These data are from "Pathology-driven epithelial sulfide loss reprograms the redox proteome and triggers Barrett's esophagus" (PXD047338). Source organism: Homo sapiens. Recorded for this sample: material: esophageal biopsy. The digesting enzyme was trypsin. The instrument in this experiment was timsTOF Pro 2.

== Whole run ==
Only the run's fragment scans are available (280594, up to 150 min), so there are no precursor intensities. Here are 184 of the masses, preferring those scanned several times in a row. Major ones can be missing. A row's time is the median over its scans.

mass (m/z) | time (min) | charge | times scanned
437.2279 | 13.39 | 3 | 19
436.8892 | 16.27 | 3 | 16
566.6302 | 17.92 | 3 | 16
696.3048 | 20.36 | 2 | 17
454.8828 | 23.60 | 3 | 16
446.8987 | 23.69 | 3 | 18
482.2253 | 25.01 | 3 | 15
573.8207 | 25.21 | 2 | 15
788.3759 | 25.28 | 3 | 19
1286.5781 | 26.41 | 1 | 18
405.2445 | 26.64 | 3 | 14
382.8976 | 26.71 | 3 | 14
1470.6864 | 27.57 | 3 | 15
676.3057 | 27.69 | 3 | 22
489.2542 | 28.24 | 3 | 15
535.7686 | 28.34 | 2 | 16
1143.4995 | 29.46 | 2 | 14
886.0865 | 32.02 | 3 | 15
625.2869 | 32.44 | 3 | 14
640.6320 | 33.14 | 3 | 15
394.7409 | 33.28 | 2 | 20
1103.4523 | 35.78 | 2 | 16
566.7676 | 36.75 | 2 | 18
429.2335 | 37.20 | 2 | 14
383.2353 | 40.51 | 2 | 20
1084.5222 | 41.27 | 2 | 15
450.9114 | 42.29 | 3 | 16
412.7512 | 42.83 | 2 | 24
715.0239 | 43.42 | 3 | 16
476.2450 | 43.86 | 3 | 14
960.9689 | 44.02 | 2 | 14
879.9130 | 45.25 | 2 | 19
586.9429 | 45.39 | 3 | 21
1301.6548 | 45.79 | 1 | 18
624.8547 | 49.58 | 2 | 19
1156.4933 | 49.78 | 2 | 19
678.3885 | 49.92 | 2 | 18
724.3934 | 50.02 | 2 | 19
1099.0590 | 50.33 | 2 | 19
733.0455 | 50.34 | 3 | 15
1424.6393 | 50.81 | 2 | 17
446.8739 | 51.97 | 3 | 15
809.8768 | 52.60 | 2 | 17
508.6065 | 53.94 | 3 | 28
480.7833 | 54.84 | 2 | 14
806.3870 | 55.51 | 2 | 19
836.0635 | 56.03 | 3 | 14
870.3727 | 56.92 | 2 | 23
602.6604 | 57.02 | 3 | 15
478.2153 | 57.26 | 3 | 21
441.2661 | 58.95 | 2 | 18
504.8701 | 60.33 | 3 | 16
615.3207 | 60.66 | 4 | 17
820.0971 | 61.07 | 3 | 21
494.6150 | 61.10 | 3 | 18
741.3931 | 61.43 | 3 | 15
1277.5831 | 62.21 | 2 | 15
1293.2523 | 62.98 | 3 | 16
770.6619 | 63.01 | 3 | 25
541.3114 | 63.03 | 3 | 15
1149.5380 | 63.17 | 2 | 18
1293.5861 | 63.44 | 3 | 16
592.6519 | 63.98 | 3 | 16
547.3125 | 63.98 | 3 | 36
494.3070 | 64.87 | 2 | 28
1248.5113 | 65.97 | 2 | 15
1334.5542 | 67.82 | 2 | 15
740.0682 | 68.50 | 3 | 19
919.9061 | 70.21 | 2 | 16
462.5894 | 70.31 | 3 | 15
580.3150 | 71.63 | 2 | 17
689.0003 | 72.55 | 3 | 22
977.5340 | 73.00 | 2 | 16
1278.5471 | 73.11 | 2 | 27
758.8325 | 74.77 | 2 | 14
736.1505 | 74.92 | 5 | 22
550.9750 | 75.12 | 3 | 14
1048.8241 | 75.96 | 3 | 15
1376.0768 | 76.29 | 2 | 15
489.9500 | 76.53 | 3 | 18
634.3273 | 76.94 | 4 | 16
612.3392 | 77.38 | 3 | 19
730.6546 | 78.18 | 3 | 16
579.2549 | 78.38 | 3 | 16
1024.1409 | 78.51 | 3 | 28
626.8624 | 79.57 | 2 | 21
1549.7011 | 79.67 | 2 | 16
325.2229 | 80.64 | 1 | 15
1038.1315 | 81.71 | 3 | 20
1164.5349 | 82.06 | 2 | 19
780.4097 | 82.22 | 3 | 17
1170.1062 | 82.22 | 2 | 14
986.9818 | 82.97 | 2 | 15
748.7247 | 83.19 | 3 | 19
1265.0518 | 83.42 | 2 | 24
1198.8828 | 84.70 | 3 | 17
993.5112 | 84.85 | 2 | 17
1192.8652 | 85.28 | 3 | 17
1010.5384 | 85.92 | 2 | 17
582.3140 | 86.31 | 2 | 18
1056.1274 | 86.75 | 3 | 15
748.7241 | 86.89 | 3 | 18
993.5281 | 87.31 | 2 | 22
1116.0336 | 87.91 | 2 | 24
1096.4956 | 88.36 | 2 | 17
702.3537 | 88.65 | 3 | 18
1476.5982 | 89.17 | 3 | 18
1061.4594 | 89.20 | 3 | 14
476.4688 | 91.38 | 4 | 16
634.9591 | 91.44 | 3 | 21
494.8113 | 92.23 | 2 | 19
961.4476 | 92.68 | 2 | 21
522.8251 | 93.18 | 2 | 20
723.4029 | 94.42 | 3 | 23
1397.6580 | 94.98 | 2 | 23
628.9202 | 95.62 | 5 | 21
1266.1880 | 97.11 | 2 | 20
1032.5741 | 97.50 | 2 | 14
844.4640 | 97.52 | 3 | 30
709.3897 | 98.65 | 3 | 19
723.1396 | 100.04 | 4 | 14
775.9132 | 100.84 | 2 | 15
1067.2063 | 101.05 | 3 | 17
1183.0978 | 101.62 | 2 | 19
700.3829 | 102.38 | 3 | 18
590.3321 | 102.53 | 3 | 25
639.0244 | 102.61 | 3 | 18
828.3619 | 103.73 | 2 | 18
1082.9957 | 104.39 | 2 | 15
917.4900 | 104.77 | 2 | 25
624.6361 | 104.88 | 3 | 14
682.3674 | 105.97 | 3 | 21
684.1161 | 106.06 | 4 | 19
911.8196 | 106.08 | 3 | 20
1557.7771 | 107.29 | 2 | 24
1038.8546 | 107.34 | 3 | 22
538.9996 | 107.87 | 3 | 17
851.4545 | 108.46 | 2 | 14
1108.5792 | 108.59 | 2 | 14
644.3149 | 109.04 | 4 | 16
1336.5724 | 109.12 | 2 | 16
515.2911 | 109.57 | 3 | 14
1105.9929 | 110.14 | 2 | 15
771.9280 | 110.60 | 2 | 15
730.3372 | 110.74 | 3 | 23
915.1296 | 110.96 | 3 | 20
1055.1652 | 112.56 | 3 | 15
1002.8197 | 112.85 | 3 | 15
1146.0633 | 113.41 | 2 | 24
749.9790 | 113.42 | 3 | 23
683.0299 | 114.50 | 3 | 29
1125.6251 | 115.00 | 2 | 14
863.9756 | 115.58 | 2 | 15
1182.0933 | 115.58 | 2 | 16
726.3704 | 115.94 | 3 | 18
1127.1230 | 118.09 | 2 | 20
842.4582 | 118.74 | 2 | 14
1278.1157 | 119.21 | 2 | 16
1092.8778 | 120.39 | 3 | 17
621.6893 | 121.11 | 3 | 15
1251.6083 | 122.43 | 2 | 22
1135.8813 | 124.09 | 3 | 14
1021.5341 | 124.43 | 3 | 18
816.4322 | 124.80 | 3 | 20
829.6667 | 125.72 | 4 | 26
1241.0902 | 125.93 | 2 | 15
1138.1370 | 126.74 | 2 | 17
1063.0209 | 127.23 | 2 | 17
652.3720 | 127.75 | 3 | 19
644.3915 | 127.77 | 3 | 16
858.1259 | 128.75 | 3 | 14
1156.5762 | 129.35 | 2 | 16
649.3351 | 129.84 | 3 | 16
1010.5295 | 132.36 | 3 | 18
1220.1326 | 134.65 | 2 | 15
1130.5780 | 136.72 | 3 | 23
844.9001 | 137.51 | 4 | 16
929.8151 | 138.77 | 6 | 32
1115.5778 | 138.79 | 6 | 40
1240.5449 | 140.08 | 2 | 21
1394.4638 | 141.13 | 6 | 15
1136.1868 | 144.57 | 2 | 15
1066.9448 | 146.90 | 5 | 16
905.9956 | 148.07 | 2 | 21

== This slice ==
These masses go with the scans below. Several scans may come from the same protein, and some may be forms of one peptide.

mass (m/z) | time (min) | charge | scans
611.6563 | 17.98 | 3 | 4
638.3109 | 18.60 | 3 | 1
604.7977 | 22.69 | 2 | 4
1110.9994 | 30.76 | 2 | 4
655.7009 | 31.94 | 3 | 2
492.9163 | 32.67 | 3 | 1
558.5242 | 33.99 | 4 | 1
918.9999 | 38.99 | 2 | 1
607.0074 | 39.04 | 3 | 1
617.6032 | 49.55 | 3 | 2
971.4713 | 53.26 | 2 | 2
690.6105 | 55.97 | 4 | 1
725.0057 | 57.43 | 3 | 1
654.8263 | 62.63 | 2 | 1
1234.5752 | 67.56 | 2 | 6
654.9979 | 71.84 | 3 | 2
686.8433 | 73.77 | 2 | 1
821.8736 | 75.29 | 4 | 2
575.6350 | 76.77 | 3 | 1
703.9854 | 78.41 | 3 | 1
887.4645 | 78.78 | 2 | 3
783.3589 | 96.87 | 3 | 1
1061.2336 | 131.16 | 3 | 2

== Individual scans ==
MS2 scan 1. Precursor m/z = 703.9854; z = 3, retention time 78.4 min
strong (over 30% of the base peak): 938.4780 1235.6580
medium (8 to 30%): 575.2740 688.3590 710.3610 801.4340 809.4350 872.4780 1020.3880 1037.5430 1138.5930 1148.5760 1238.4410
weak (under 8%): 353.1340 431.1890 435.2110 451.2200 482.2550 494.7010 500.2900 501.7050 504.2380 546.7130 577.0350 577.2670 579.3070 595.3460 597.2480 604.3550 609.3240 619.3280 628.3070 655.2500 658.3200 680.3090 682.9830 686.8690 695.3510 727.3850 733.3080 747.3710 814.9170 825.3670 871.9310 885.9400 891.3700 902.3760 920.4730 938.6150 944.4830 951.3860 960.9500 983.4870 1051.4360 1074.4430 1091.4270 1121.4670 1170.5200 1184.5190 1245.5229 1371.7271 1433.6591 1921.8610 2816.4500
First choice: (+42.01)-M(+15.99)DNSGKEAEAM(+15.99)ALLAEAER
Assignment confidence: 90%
Peak identities:
ion	m/z
y6	688.3590
b9	1020.3880
y5	575.2740
y8	872.4780
y7	801.4340
y4	504.2380
b10	1091.4270
b12^2	655.2500
y18^2	960.9500

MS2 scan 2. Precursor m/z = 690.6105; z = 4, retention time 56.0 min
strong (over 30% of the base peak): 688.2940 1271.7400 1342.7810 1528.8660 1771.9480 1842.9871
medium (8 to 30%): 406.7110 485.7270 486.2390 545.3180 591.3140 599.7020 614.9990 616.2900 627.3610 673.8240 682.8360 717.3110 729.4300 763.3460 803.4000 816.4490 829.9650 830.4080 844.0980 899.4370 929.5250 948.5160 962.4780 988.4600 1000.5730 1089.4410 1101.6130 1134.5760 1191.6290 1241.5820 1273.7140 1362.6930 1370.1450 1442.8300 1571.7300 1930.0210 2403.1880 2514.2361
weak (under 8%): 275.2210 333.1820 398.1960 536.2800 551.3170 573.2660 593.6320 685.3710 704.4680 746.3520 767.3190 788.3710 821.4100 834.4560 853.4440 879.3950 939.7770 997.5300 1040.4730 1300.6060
First choice: TKPQDM(+15.99)ISAGGESVAGITAISGKPGDKK
Assignment confidence: 90%
Peak identities:
ion	m/z
y14	1342.7810
y16	1528.8660
y13	1271.7400
y19	1771.9480
y20	1842.9871
int. PQDM(+15.99)IS	688.2940
y8	816.4490
y11	1101.6130
y9	929.5250
y21	1930.0210
b6	717.3110
b7	830.4080
b8-18	899.4370
y10	1000.5730
b9	988.4600
y20^3	614.9990
y26^3	844.0980
y7	729.4300
b12^2	616.2900
y19^3	591.3140
y13-18^2	627.3610
b13-18	1300.6060
b8-64	853.4440
y11^2	551.3170

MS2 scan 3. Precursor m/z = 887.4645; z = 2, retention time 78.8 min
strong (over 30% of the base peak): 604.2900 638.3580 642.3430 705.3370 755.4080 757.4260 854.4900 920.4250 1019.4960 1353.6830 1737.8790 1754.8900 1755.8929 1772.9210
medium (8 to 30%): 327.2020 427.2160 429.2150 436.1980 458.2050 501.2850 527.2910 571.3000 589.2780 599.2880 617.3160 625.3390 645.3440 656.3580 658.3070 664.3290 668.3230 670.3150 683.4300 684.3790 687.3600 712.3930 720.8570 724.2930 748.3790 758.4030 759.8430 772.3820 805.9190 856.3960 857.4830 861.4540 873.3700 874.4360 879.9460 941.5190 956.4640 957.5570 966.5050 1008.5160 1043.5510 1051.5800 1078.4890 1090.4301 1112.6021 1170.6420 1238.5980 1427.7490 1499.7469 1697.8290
First choice: LAAAISEVVSQTPASTTQ
Assignment confidence: 90%
Peak identities:
ion	m/z
y6	604.2900
y7	705.3370
y9	920.4250
b9	854.4900
y10	1019.4960
b7-18	638.3580
b10	941.5190
b12	1170.6420
b7	656.3580
b4	327.2020
y4	436.1980
b11-18	1051.5800

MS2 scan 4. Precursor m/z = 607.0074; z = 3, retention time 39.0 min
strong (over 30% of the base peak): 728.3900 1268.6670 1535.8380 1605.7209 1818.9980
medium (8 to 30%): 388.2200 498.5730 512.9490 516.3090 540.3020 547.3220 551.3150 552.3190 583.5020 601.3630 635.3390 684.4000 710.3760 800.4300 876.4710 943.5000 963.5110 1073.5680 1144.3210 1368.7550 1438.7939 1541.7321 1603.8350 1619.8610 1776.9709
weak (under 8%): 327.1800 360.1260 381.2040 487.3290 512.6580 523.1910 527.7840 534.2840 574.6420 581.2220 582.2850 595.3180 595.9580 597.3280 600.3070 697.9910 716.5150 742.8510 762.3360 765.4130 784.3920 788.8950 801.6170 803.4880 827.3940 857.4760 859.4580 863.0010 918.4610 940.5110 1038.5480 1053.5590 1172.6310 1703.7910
First choice: SLT(-18.01)PAVPVESKPDKPSGK
Assignment confidence: 20%
Runners-up: S(-18.01)LTPAVPVESKPDKPSGK, probability 15%; other, probability 65%
The site of the modification is ambiguous.
Peak identities (top candidate):
ion	m/z
prec	1818.9980
y7	728.3900
y12	1268.6670
y15	1535.8380
y14	1438.7939
y4	388.2200
y5	516.3090
y7-18	710.3760
b10	963.5110
b6	551.3150
y9	943.5000
b9	876.4710
y17-18^2	857.4760
y10-18^2	527.7840
int. PDKPSG	582.2850
b4	381.2040

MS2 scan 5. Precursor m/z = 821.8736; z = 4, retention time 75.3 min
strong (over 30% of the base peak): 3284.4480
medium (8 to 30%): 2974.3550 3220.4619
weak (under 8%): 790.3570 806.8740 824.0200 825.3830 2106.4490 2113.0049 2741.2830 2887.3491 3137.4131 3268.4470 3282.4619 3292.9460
First choice: M(+15.99)YSFDDVLEEGKRPPTM(+15.99)TVSEASYQSER
Assignment confidence: 60%
Runners-up: other, probability 40%
Peak identities:
ion	m/z
y26	2974.3550
y25	2887.3491
y27	3137.4131

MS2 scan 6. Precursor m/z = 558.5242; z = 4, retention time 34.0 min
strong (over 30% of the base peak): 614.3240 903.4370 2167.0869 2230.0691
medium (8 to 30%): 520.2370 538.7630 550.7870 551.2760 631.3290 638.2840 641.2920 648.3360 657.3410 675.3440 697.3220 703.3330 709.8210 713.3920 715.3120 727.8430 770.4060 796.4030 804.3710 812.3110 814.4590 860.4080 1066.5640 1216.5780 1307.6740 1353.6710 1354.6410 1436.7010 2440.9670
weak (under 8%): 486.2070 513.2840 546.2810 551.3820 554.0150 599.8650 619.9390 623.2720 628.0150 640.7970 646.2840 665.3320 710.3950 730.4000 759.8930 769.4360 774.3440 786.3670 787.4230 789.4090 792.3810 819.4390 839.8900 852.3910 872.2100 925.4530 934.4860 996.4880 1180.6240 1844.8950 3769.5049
First choice: LRGTADVTHDLQEM(+15.99)KEESR
Assignment confidence: 90%
Peak identities:
ion	m/z
b6	614.3240
y4	520.2370
b13	1436.7010
y10-64	1216.5780
y5	648.3360
b12	1307.6740
b7	713.3920
y7-64	860.4080
b9-17	934.4860
y10^2	640.7970
b14^2	792.3810
prec-18^4	554.0150

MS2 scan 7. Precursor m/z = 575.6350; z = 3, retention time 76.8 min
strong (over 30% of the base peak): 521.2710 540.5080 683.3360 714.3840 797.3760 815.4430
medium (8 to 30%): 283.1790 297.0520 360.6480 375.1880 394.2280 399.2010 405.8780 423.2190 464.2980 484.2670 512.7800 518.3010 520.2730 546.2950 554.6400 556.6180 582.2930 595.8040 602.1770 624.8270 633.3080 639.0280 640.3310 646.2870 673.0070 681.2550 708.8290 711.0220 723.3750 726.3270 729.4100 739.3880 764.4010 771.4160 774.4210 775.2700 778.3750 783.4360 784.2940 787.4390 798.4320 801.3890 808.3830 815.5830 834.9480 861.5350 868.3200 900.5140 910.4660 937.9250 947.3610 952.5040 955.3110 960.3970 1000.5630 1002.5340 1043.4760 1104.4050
First choice: LFREPATINYPFEK
Assignment confidence: 99%
Peak identities:
ion	m/z
y6	797.3760
b7	815.4430
b6	714.3840
y5	683.3360
y4	520.2730
b4	546.2950
y6^2	399.2010
y7	910.4660
b9-18^2	512.7800
y3	423.2190
a7	787.4390
a4	518.3010

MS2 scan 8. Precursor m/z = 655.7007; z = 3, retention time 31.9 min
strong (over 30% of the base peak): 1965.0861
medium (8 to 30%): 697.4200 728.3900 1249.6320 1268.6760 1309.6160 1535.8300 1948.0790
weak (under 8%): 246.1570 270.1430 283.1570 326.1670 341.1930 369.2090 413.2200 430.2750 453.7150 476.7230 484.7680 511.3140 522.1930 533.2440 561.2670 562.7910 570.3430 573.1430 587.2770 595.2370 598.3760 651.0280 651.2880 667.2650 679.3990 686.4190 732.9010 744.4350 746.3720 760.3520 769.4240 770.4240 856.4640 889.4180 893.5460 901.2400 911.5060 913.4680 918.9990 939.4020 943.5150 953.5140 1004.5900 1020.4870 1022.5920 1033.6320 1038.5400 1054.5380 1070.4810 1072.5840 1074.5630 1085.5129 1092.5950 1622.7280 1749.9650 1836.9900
First choice: KSLTPAVPVESKPDKPSGK
Assignment confidence: 90%
Peak identities:
ion	m/z
prec	1965.0861
y15	1535.8300
y7	728.3900
y12	1268.6760
b7	697.4200
y18	1836.9900
y17	1749.9650
y9	943.5150
b7-18	679.3990
b10	1022.5920
b9	893.5460
y18^2	918.9990
int. PVE	326.1670
b11-17	1092.5950
y10-18	1054.5380
int. TPA	270.1430
int. TPAV	369.2090

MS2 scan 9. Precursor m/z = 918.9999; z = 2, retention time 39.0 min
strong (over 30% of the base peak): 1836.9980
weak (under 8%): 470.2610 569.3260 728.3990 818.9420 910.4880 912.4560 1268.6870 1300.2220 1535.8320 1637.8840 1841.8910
Compared with scan 8, this peptide measures about 128.10 Da lighter. Recurring here: scan 8's y7, y12 and y15. Moved by the same mass: scan 8's b7 to 569.3260 (b6 here).
First choice: SLTPAVPVESKPDKPSGK
Assignment confidence: 90%
Peak identities:
ion	m/z
prec	1836.9980
y15	1535.8320
y12	1268.6870
b6	569.3260
y16^2	818.9420
y7	728.3990
prec-17^2	910.4880
b5	470.2610

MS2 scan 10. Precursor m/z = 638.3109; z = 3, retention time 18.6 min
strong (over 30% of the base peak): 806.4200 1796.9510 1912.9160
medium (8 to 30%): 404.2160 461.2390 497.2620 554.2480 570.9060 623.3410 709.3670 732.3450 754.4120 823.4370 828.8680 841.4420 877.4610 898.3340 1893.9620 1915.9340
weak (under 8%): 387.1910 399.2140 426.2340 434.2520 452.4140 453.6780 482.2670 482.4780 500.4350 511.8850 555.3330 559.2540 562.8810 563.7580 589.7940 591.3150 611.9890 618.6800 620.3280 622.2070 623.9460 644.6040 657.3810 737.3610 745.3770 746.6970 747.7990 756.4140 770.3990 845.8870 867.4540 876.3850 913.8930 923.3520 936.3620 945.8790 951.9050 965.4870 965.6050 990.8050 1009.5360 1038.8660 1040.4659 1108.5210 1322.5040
First choice: KKEVDATS(+79.97)PAPSTSSTVK
Assignment confidence: 75%
Runners-up: KKEVDAT(+79.97)SPAPSTSSTVK, probability 15%
The site of the modification is ambiguous.
Peak identities (top candidate):
ion	m/z
y8	806.4200
prec	1912.9160
y7	709.3670
b10^2	554.2480
b8-98	841.4420
b7-18	754.4120
y16^2	828.8680
y9	877.4610
y4	434.2520
b10-98	1009.5360

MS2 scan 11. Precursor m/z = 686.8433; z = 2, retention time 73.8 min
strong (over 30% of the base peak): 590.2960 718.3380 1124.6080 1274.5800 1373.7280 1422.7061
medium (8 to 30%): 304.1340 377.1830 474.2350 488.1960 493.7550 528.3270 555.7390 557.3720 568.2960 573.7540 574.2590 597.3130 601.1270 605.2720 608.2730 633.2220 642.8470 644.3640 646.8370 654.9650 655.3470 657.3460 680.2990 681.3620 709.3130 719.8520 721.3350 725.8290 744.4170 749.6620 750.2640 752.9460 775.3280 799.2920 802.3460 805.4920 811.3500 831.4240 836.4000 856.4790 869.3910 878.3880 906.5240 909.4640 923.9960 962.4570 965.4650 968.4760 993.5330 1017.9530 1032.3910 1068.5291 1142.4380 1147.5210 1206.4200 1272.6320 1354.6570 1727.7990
First choice: TM(+15.99)GVM(+31.99)FTPLTVK
Assignment confidence: 40%
Runners-up: other, probability 60%
Peak identities:
ion	m/z
y10	1124.6080
y7	805.4920
y5	557.3720

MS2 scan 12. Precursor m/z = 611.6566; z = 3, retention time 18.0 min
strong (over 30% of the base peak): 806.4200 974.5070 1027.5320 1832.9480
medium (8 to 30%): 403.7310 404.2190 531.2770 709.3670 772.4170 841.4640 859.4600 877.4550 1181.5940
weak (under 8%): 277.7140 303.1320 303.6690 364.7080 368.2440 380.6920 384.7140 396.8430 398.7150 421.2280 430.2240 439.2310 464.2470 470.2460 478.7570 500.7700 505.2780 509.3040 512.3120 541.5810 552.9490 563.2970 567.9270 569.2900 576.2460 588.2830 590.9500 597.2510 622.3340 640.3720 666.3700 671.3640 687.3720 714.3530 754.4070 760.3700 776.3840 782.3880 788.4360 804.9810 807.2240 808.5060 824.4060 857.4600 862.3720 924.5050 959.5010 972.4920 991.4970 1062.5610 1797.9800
First choice: KKEVDATSPAPSTSSTVK
Assignment confidence: 90%
Peak identities:
ion	m/z
y8	806.4200
prec	1832.9480
y10	974.5070
b10	1027.5320
y9	877.4550
y11^2	531.2770
y7	709.3670
b7	772.4170
b6	671.3640
b9-17^2	470.2460
b9^2	478.7570
y6	622.3340
b7-18	754.4070
y9^2	439.2310
b8^2	430.2240

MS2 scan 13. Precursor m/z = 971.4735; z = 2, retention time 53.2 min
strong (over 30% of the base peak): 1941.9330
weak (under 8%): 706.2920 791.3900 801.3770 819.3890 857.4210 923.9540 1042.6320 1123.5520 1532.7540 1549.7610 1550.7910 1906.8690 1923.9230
First choice: GATYPSEIPKEDSTTFAK
Assignment confidence: 60%
Runners-up: other, probability 40%
Peak identities:
ion	m/z
prec	1941.9330
y10	1123.5520
y14	1549.7610
b8	819.3890
b8-18	801.3770
b7	706.2920
y14-17	1532.7540
a8	791.3900

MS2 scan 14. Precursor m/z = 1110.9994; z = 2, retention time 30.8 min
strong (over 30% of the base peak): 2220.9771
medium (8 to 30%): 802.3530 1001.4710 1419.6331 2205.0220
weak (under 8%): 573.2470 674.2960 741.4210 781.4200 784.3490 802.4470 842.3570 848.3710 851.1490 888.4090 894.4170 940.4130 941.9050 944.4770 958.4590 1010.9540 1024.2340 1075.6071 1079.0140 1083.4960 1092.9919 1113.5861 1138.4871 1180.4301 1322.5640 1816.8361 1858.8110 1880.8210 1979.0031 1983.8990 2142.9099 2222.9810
First choice: VSEEQTQPPSPAGAGM(+15.99)STAM(+15.99)GR
Assignment confidence: 90%
Peak identities:
ion	m/z
prec	2220.9771
y15	1419.6331
b7	802.3530
b7-18	784.3490
b6	674.2960
y8	842.3570
y12	1138.4871
b5	573.2470
b10	1083.4960
y14	1322.5640

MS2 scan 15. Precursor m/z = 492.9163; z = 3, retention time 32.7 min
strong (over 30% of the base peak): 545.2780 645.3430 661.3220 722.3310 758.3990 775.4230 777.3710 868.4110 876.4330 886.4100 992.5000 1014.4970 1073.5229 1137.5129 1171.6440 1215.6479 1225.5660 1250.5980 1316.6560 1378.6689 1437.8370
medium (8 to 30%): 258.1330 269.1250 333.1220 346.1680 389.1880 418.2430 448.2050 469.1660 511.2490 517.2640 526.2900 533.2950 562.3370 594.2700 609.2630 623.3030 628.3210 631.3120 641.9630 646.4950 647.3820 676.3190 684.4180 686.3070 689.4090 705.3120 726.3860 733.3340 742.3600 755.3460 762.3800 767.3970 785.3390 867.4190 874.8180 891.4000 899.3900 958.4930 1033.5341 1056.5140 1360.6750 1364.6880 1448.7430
First choice: NM(+15.99)AIQQELEKEK
Assignment confidence: 90%
Peak identities:
ion	m/z
y10	1215.6479
y6	775.4230
y8-17	1014.4970
y6-17	758.3990
y4	533.2950
b3-64	269.1250
b3	333.1220
Probably co-isolated: GVAINM(+15.99)VTEEDKR (3+), giving y3 418.2430, y6 777.3710, y9 1137.5129, y10 1250.5980

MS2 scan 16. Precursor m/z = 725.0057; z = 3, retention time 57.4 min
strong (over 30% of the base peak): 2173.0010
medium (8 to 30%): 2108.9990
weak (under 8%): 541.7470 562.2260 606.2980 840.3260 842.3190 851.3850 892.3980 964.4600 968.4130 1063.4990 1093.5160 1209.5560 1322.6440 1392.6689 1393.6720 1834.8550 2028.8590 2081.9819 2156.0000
First choice: M(+15.99)REEYDKIQIADLM(+15.99)EEK
Assignment confidence: 90%
Peak identities:
ion	m/z
prec	2173.0010
y7	851.3850
y8	964.4600
b9	1209.5560
b7	968.4130
b10	1322.6440
b6	840.3260
b8-18	1063.4990
b4	562.2260
b11	1393.6720

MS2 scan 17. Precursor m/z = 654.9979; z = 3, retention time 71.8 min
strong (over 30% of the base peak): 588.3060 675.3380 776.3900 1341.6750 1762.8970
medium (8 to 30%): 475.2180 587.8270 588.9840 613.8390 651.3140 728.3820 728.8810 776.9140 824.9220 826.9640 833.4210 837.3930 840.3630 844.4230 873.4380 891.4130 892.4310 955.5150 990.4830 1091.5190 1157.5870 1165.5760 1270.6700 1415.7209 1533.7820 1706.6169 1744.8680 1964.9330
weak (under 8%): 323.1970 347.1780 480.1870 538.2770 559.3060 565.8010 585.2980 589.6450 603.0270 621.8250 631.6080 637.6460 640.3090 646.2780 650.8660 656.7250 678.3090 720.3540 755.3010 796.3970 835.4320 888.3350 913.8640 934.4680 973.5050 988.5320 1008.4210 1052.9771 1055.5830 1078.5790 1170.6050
First choice: EAPNPIHLTVDTSLQN(+0.98)GR
Assignment confidence: 90%
Runners-up: EAPNPIHLTVDTSLQ(+0.98)NGR, probability 10%
The site of the modification is ambiguous.
Peak identities (top candidate):
ion	m/z
y16	1762.8970
y6	675.3380
y7	776.3900
y12	1341.6750
y5	588.3060
y9	990.4830
y4	475.2180
y14-18	1533.7820
y15-17^2	824.9220
y15^2	833.4210
y16-18	1744.8680
y8	891.4130
b9-18	955.5150
y16-17^2	873.4380
y10	1091.5190
b9	973.5050
b11-18^2	585.2980

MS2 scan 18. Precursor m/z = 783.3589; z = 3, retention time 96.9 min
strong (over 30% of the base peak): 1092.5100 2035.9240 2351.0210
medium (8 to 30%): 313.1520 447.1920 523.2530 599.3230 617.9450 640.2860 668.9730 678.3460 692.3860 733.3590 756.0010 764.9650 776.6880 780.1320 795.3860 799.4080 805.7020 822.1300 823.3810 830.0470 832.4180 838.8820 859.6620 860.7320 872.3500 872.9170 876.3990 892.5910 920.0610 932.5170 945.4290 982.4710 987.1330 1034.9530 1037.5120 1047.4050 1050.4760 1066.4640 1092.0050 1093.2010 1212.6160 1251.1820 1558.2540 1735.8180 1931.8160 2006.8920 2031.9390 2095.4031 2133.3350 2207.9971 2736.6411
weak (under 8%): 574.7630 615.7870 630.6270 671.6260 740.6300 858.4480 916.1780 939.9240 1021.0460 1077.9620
First choice: NKKDILNPDSSM(+15.99)ETSPDFFF
Assignment confidence: 90%
Peak identities:
ion	m/z
b18	2035.9240
b19^2	1092.0050
b15^2	838.8820
b11	1212.6160
b14^2	795.3860
y2	313.1520

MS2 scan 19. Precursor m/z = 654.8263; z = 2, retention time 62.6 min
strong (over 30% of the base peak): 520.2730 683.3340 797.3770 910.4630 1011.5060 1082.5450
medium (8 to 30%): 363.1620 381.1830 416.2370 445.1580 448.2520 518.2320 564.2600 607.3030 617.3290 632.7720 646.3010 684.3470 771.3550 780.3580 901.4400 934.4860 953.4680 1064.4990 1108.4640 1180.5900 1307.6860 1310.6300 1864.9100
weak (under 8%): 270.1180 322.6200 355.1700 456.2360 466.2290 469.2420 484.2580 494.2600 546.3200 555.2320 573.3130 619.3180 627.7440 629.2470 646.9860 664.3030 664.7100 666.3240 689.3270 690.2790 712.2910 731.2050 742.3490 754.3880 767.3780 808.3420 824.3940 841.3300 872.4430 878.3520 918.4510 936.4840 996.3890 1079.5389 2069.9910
Compared with scan 7, the neutral mass is about 416.25 Da lighter. The peaks in common include scan 7's y4, y5, y6 and y7.
First choice: EPATINYPFEK
Assignment confidence: 99%
Peak identities:
ion	m/z
y6	797.3770
y7	910.4630
y4	520.2730
y9	1082.5450
y8	1011.5060
y5	683.3340
y6-17	780.3580
b7-18	771.3550
b5-18	494.2600

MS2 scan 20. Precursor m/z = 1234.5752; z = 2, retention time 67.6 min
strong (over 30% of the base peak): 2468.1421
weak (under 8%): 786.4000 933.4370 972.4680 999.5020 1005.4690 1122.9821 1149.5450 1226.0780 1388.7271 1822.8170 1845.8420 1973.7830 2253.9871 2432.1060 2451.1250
First choice: ATLSSTSGLDLM(+15.99)SESGEGEISPQR
Assignment confidence: 60%
Runners-up: other, probability 40%
Peak identities:
ion	m/z
prec	2468.1421
prec-17^2	1226.0780
y9	972.4680
b10	933.4370
y7	786.4000

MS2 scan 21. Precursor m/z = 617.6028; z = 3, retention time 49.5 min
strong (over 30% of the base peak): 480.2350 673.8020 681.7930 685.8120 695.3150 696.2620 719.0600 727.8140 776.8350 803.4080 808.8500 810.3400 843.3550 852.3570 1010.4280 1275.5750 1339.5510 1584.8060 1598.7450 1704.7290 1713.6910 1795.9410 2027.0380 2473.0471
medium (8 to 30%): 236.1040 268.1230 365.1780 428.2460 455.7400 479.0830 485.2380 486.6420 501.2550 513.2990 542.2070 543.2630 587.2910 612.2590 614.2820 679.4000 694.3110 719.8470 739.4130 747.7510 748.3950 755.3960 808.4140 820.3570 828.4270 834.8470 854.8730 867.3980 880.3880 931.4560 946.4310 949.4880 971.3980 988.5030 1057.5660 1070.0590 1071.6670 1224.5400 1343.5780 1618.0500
First choice: FSYNDSKEWEEAM(+15.99)AK
Assignment confidence: 90%
Peak identities:
ion	m/z
y13^2	808.8500
y14-18^2	843.3550
y14^2	852.3570
y11-64	1275.5750
b6-18	696.2620
y6	694.3110
y10	1224.5400
y14-64^2	820.3570
y7	880.3880
b8	971.3980

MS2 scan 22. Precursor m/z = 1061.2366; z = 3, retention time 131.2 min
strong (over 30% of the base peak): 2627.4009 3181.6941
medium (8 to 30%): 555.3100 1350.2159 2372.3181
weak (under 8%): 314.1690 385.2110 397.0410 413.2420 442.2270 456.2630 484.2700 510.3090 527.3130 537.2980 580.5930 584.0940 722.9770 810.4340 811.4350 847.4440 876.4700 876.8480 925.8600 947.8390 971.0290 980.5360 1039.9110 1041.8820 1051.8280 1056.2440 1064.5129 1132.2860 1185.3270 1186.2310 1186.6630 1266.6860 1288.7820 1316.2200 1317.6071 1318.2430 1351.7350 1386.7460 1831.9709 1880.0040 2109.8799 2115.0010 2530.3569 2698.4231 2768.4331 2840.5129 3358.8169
First choice: LEVAAAPGTPAQPVAM(+15.99)SLSADKFQVLLAELK
Assignment confidence: 60%
Runners-up: other, probability 40%
Peak identities:
ion	m/z
y25	2627.4009
prec	3181.6941
b6	555.3100
y22	2372.3181
y26	2698.4231
b5	484.2700
y24	2530.3569
int. LAE	314.1690
y29^3	980.5360
a6	527.3130
b6-18	537.2980
y22^2	1186.6630
y28	2840.5129
y17	1880.0040
b4	413.2420
b9	810.4340
prec-64^3	1039.9110

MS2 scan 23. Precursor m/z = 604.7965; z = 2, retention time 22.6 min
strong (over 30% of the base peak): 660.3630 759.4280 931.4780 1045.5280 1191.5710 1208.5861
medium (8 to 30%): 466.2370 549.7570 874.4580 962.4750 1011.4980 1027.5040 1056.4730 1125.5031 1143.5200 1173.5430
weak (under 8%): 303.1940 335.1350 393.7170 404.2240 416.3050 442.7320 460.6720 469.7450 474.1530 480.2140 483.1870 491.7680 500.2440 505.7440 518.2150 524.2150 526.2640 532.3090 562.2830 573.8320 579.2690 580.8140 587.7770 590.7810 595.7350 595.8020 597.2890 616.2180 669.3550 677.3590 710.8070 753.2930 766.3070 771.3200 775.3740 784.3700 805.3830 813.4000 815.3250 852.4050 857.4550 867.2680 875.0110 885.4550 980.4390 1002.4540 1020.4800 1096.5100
First choice: YNGDVEDIKR
Assignment confidence: 99%
Peak identities:
ion	m/z
prec	1208.5861
y8	931.4780
y9	1045.5280
y5	660.3630
y6	759.4280
y7	874.4580
y9-18	1027.5040
y8^2	466.2370
y3	416.3050
prec-18^2	595.8020
b3	335.1350

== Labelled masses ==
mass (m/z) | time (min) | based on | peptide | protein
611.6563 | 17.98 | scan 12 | KKEVDATSPAPSTSSTVK | IFI16
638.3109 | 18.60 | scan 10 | KKEVDATS(+79.97)PAPSTSSTVK (site uncertain) | IFI16
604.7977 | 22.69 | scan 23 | YNGDVEDIKR | LMO7
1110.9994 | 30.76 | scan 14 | VSEEQTQPPSPAGAGM(+15.99)STAM(+15.99)GR | IFI16
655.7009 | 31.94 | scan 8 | KSLTPAVPVESKPDKPSGK | CAST
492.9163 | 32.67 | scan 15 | NM(+15.99)AIQQELEKEK | STAMBP
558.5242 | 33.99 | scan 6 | LRGTADVTHDLQEM(+15.99)KEESR | SLC2A1
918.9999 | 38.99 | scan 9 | SLTPAVPVESKPDKPSGK | CAST
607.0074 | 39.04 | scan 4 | SLT(-18.01)PAVPVESKPDKPSGK (only a guess) | CAST, if the peptide is right
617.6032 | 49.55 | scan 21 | FSYNDSKEWEEAM(+15.99)AK | LMO7
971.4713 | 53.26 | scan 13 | GATYPSEIPKEDSTTFAK (uncertain) | LMO7, if the peptide is right
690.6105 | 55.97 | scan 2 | TKPQDM(+15.99)ISAGGESVAGITAISGKPGDKK | CAST
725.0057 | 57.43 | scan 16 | M(+15.99)REEYDKIQIADLM(+15.99)EEK | IFI16
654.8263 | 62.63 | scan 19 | EPATINYPFEK | NDUFS8
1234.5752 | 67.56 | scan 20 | ATLSSTSGLDLM(+15.99)SESGEGEISPQR (uncertain) | LMO7, if the peptide is right
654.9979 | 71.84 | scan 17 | EAPNPIHLTVDTSLQN(+0.98)GR (site uncertain) | EIF3F
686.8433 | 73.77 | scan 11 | TM(+15.99)GVM(+31.99)FTPLTVK (only a guess) | EIF3F, if the peptide is right
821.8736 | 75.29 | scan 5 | M(+15.99)YSFDDVLEEGKRPPTM(+15.99)TVSEASYQSER (uncertain) | LMO7, if the peptide is right
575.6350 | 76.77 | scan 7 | LFREPATINYPFEK | NDUFS8
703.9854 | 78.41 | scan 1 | (+42.01)-M(+15.99)DNSGKEAEAM(+15.99)ALLAEAER | NAPA
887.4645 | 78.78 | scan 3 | LAAAISEVVSQTPASTTQ | CAST
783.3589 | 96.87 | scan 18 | NKKDILNPDSSM(+15.99)ETSPDFFF | IFI16
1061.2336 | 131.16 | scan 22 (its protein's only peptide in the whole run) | LEVAAAPGTPAQPVAM(+15.99)SLSADKFQVLLAELK (uncertain) | COMMD4, if the peptide is right (rests on one peptide)

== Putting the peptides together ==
- Scans 2, 3, 8 and 9: 4 peptides of Calpastatin (CAST, P20810). These scans cover residues 101-128, 132-150 and 535-552 of its 708 residues. Scan 4 may belong here too.
- Scans 7 and 19: 2 peptides of NADH dehydrogenase [ubiquinone] iron-sulfur protein 8, mitochondrial (NDUFS8, O00217). These scans cover residues 75-88 of its 210 residues.
- Scans 10, 12, 14, 16 and 18: 4 peptides of Gamma-interferon-inducible protein 16 (IFI16, Q16666). These scans cover residues 39-55, 99-116, 144-165 and 766-785 of its 785 residues.
- Scans 21 and 23: 2 peptides of LIM domain only protein 7 (LMO7, Q8WWI1). These scans cover residues 939-948 and 1096-1110 of its 1683 residues. Scans 5, 13 and 20 may belong here too.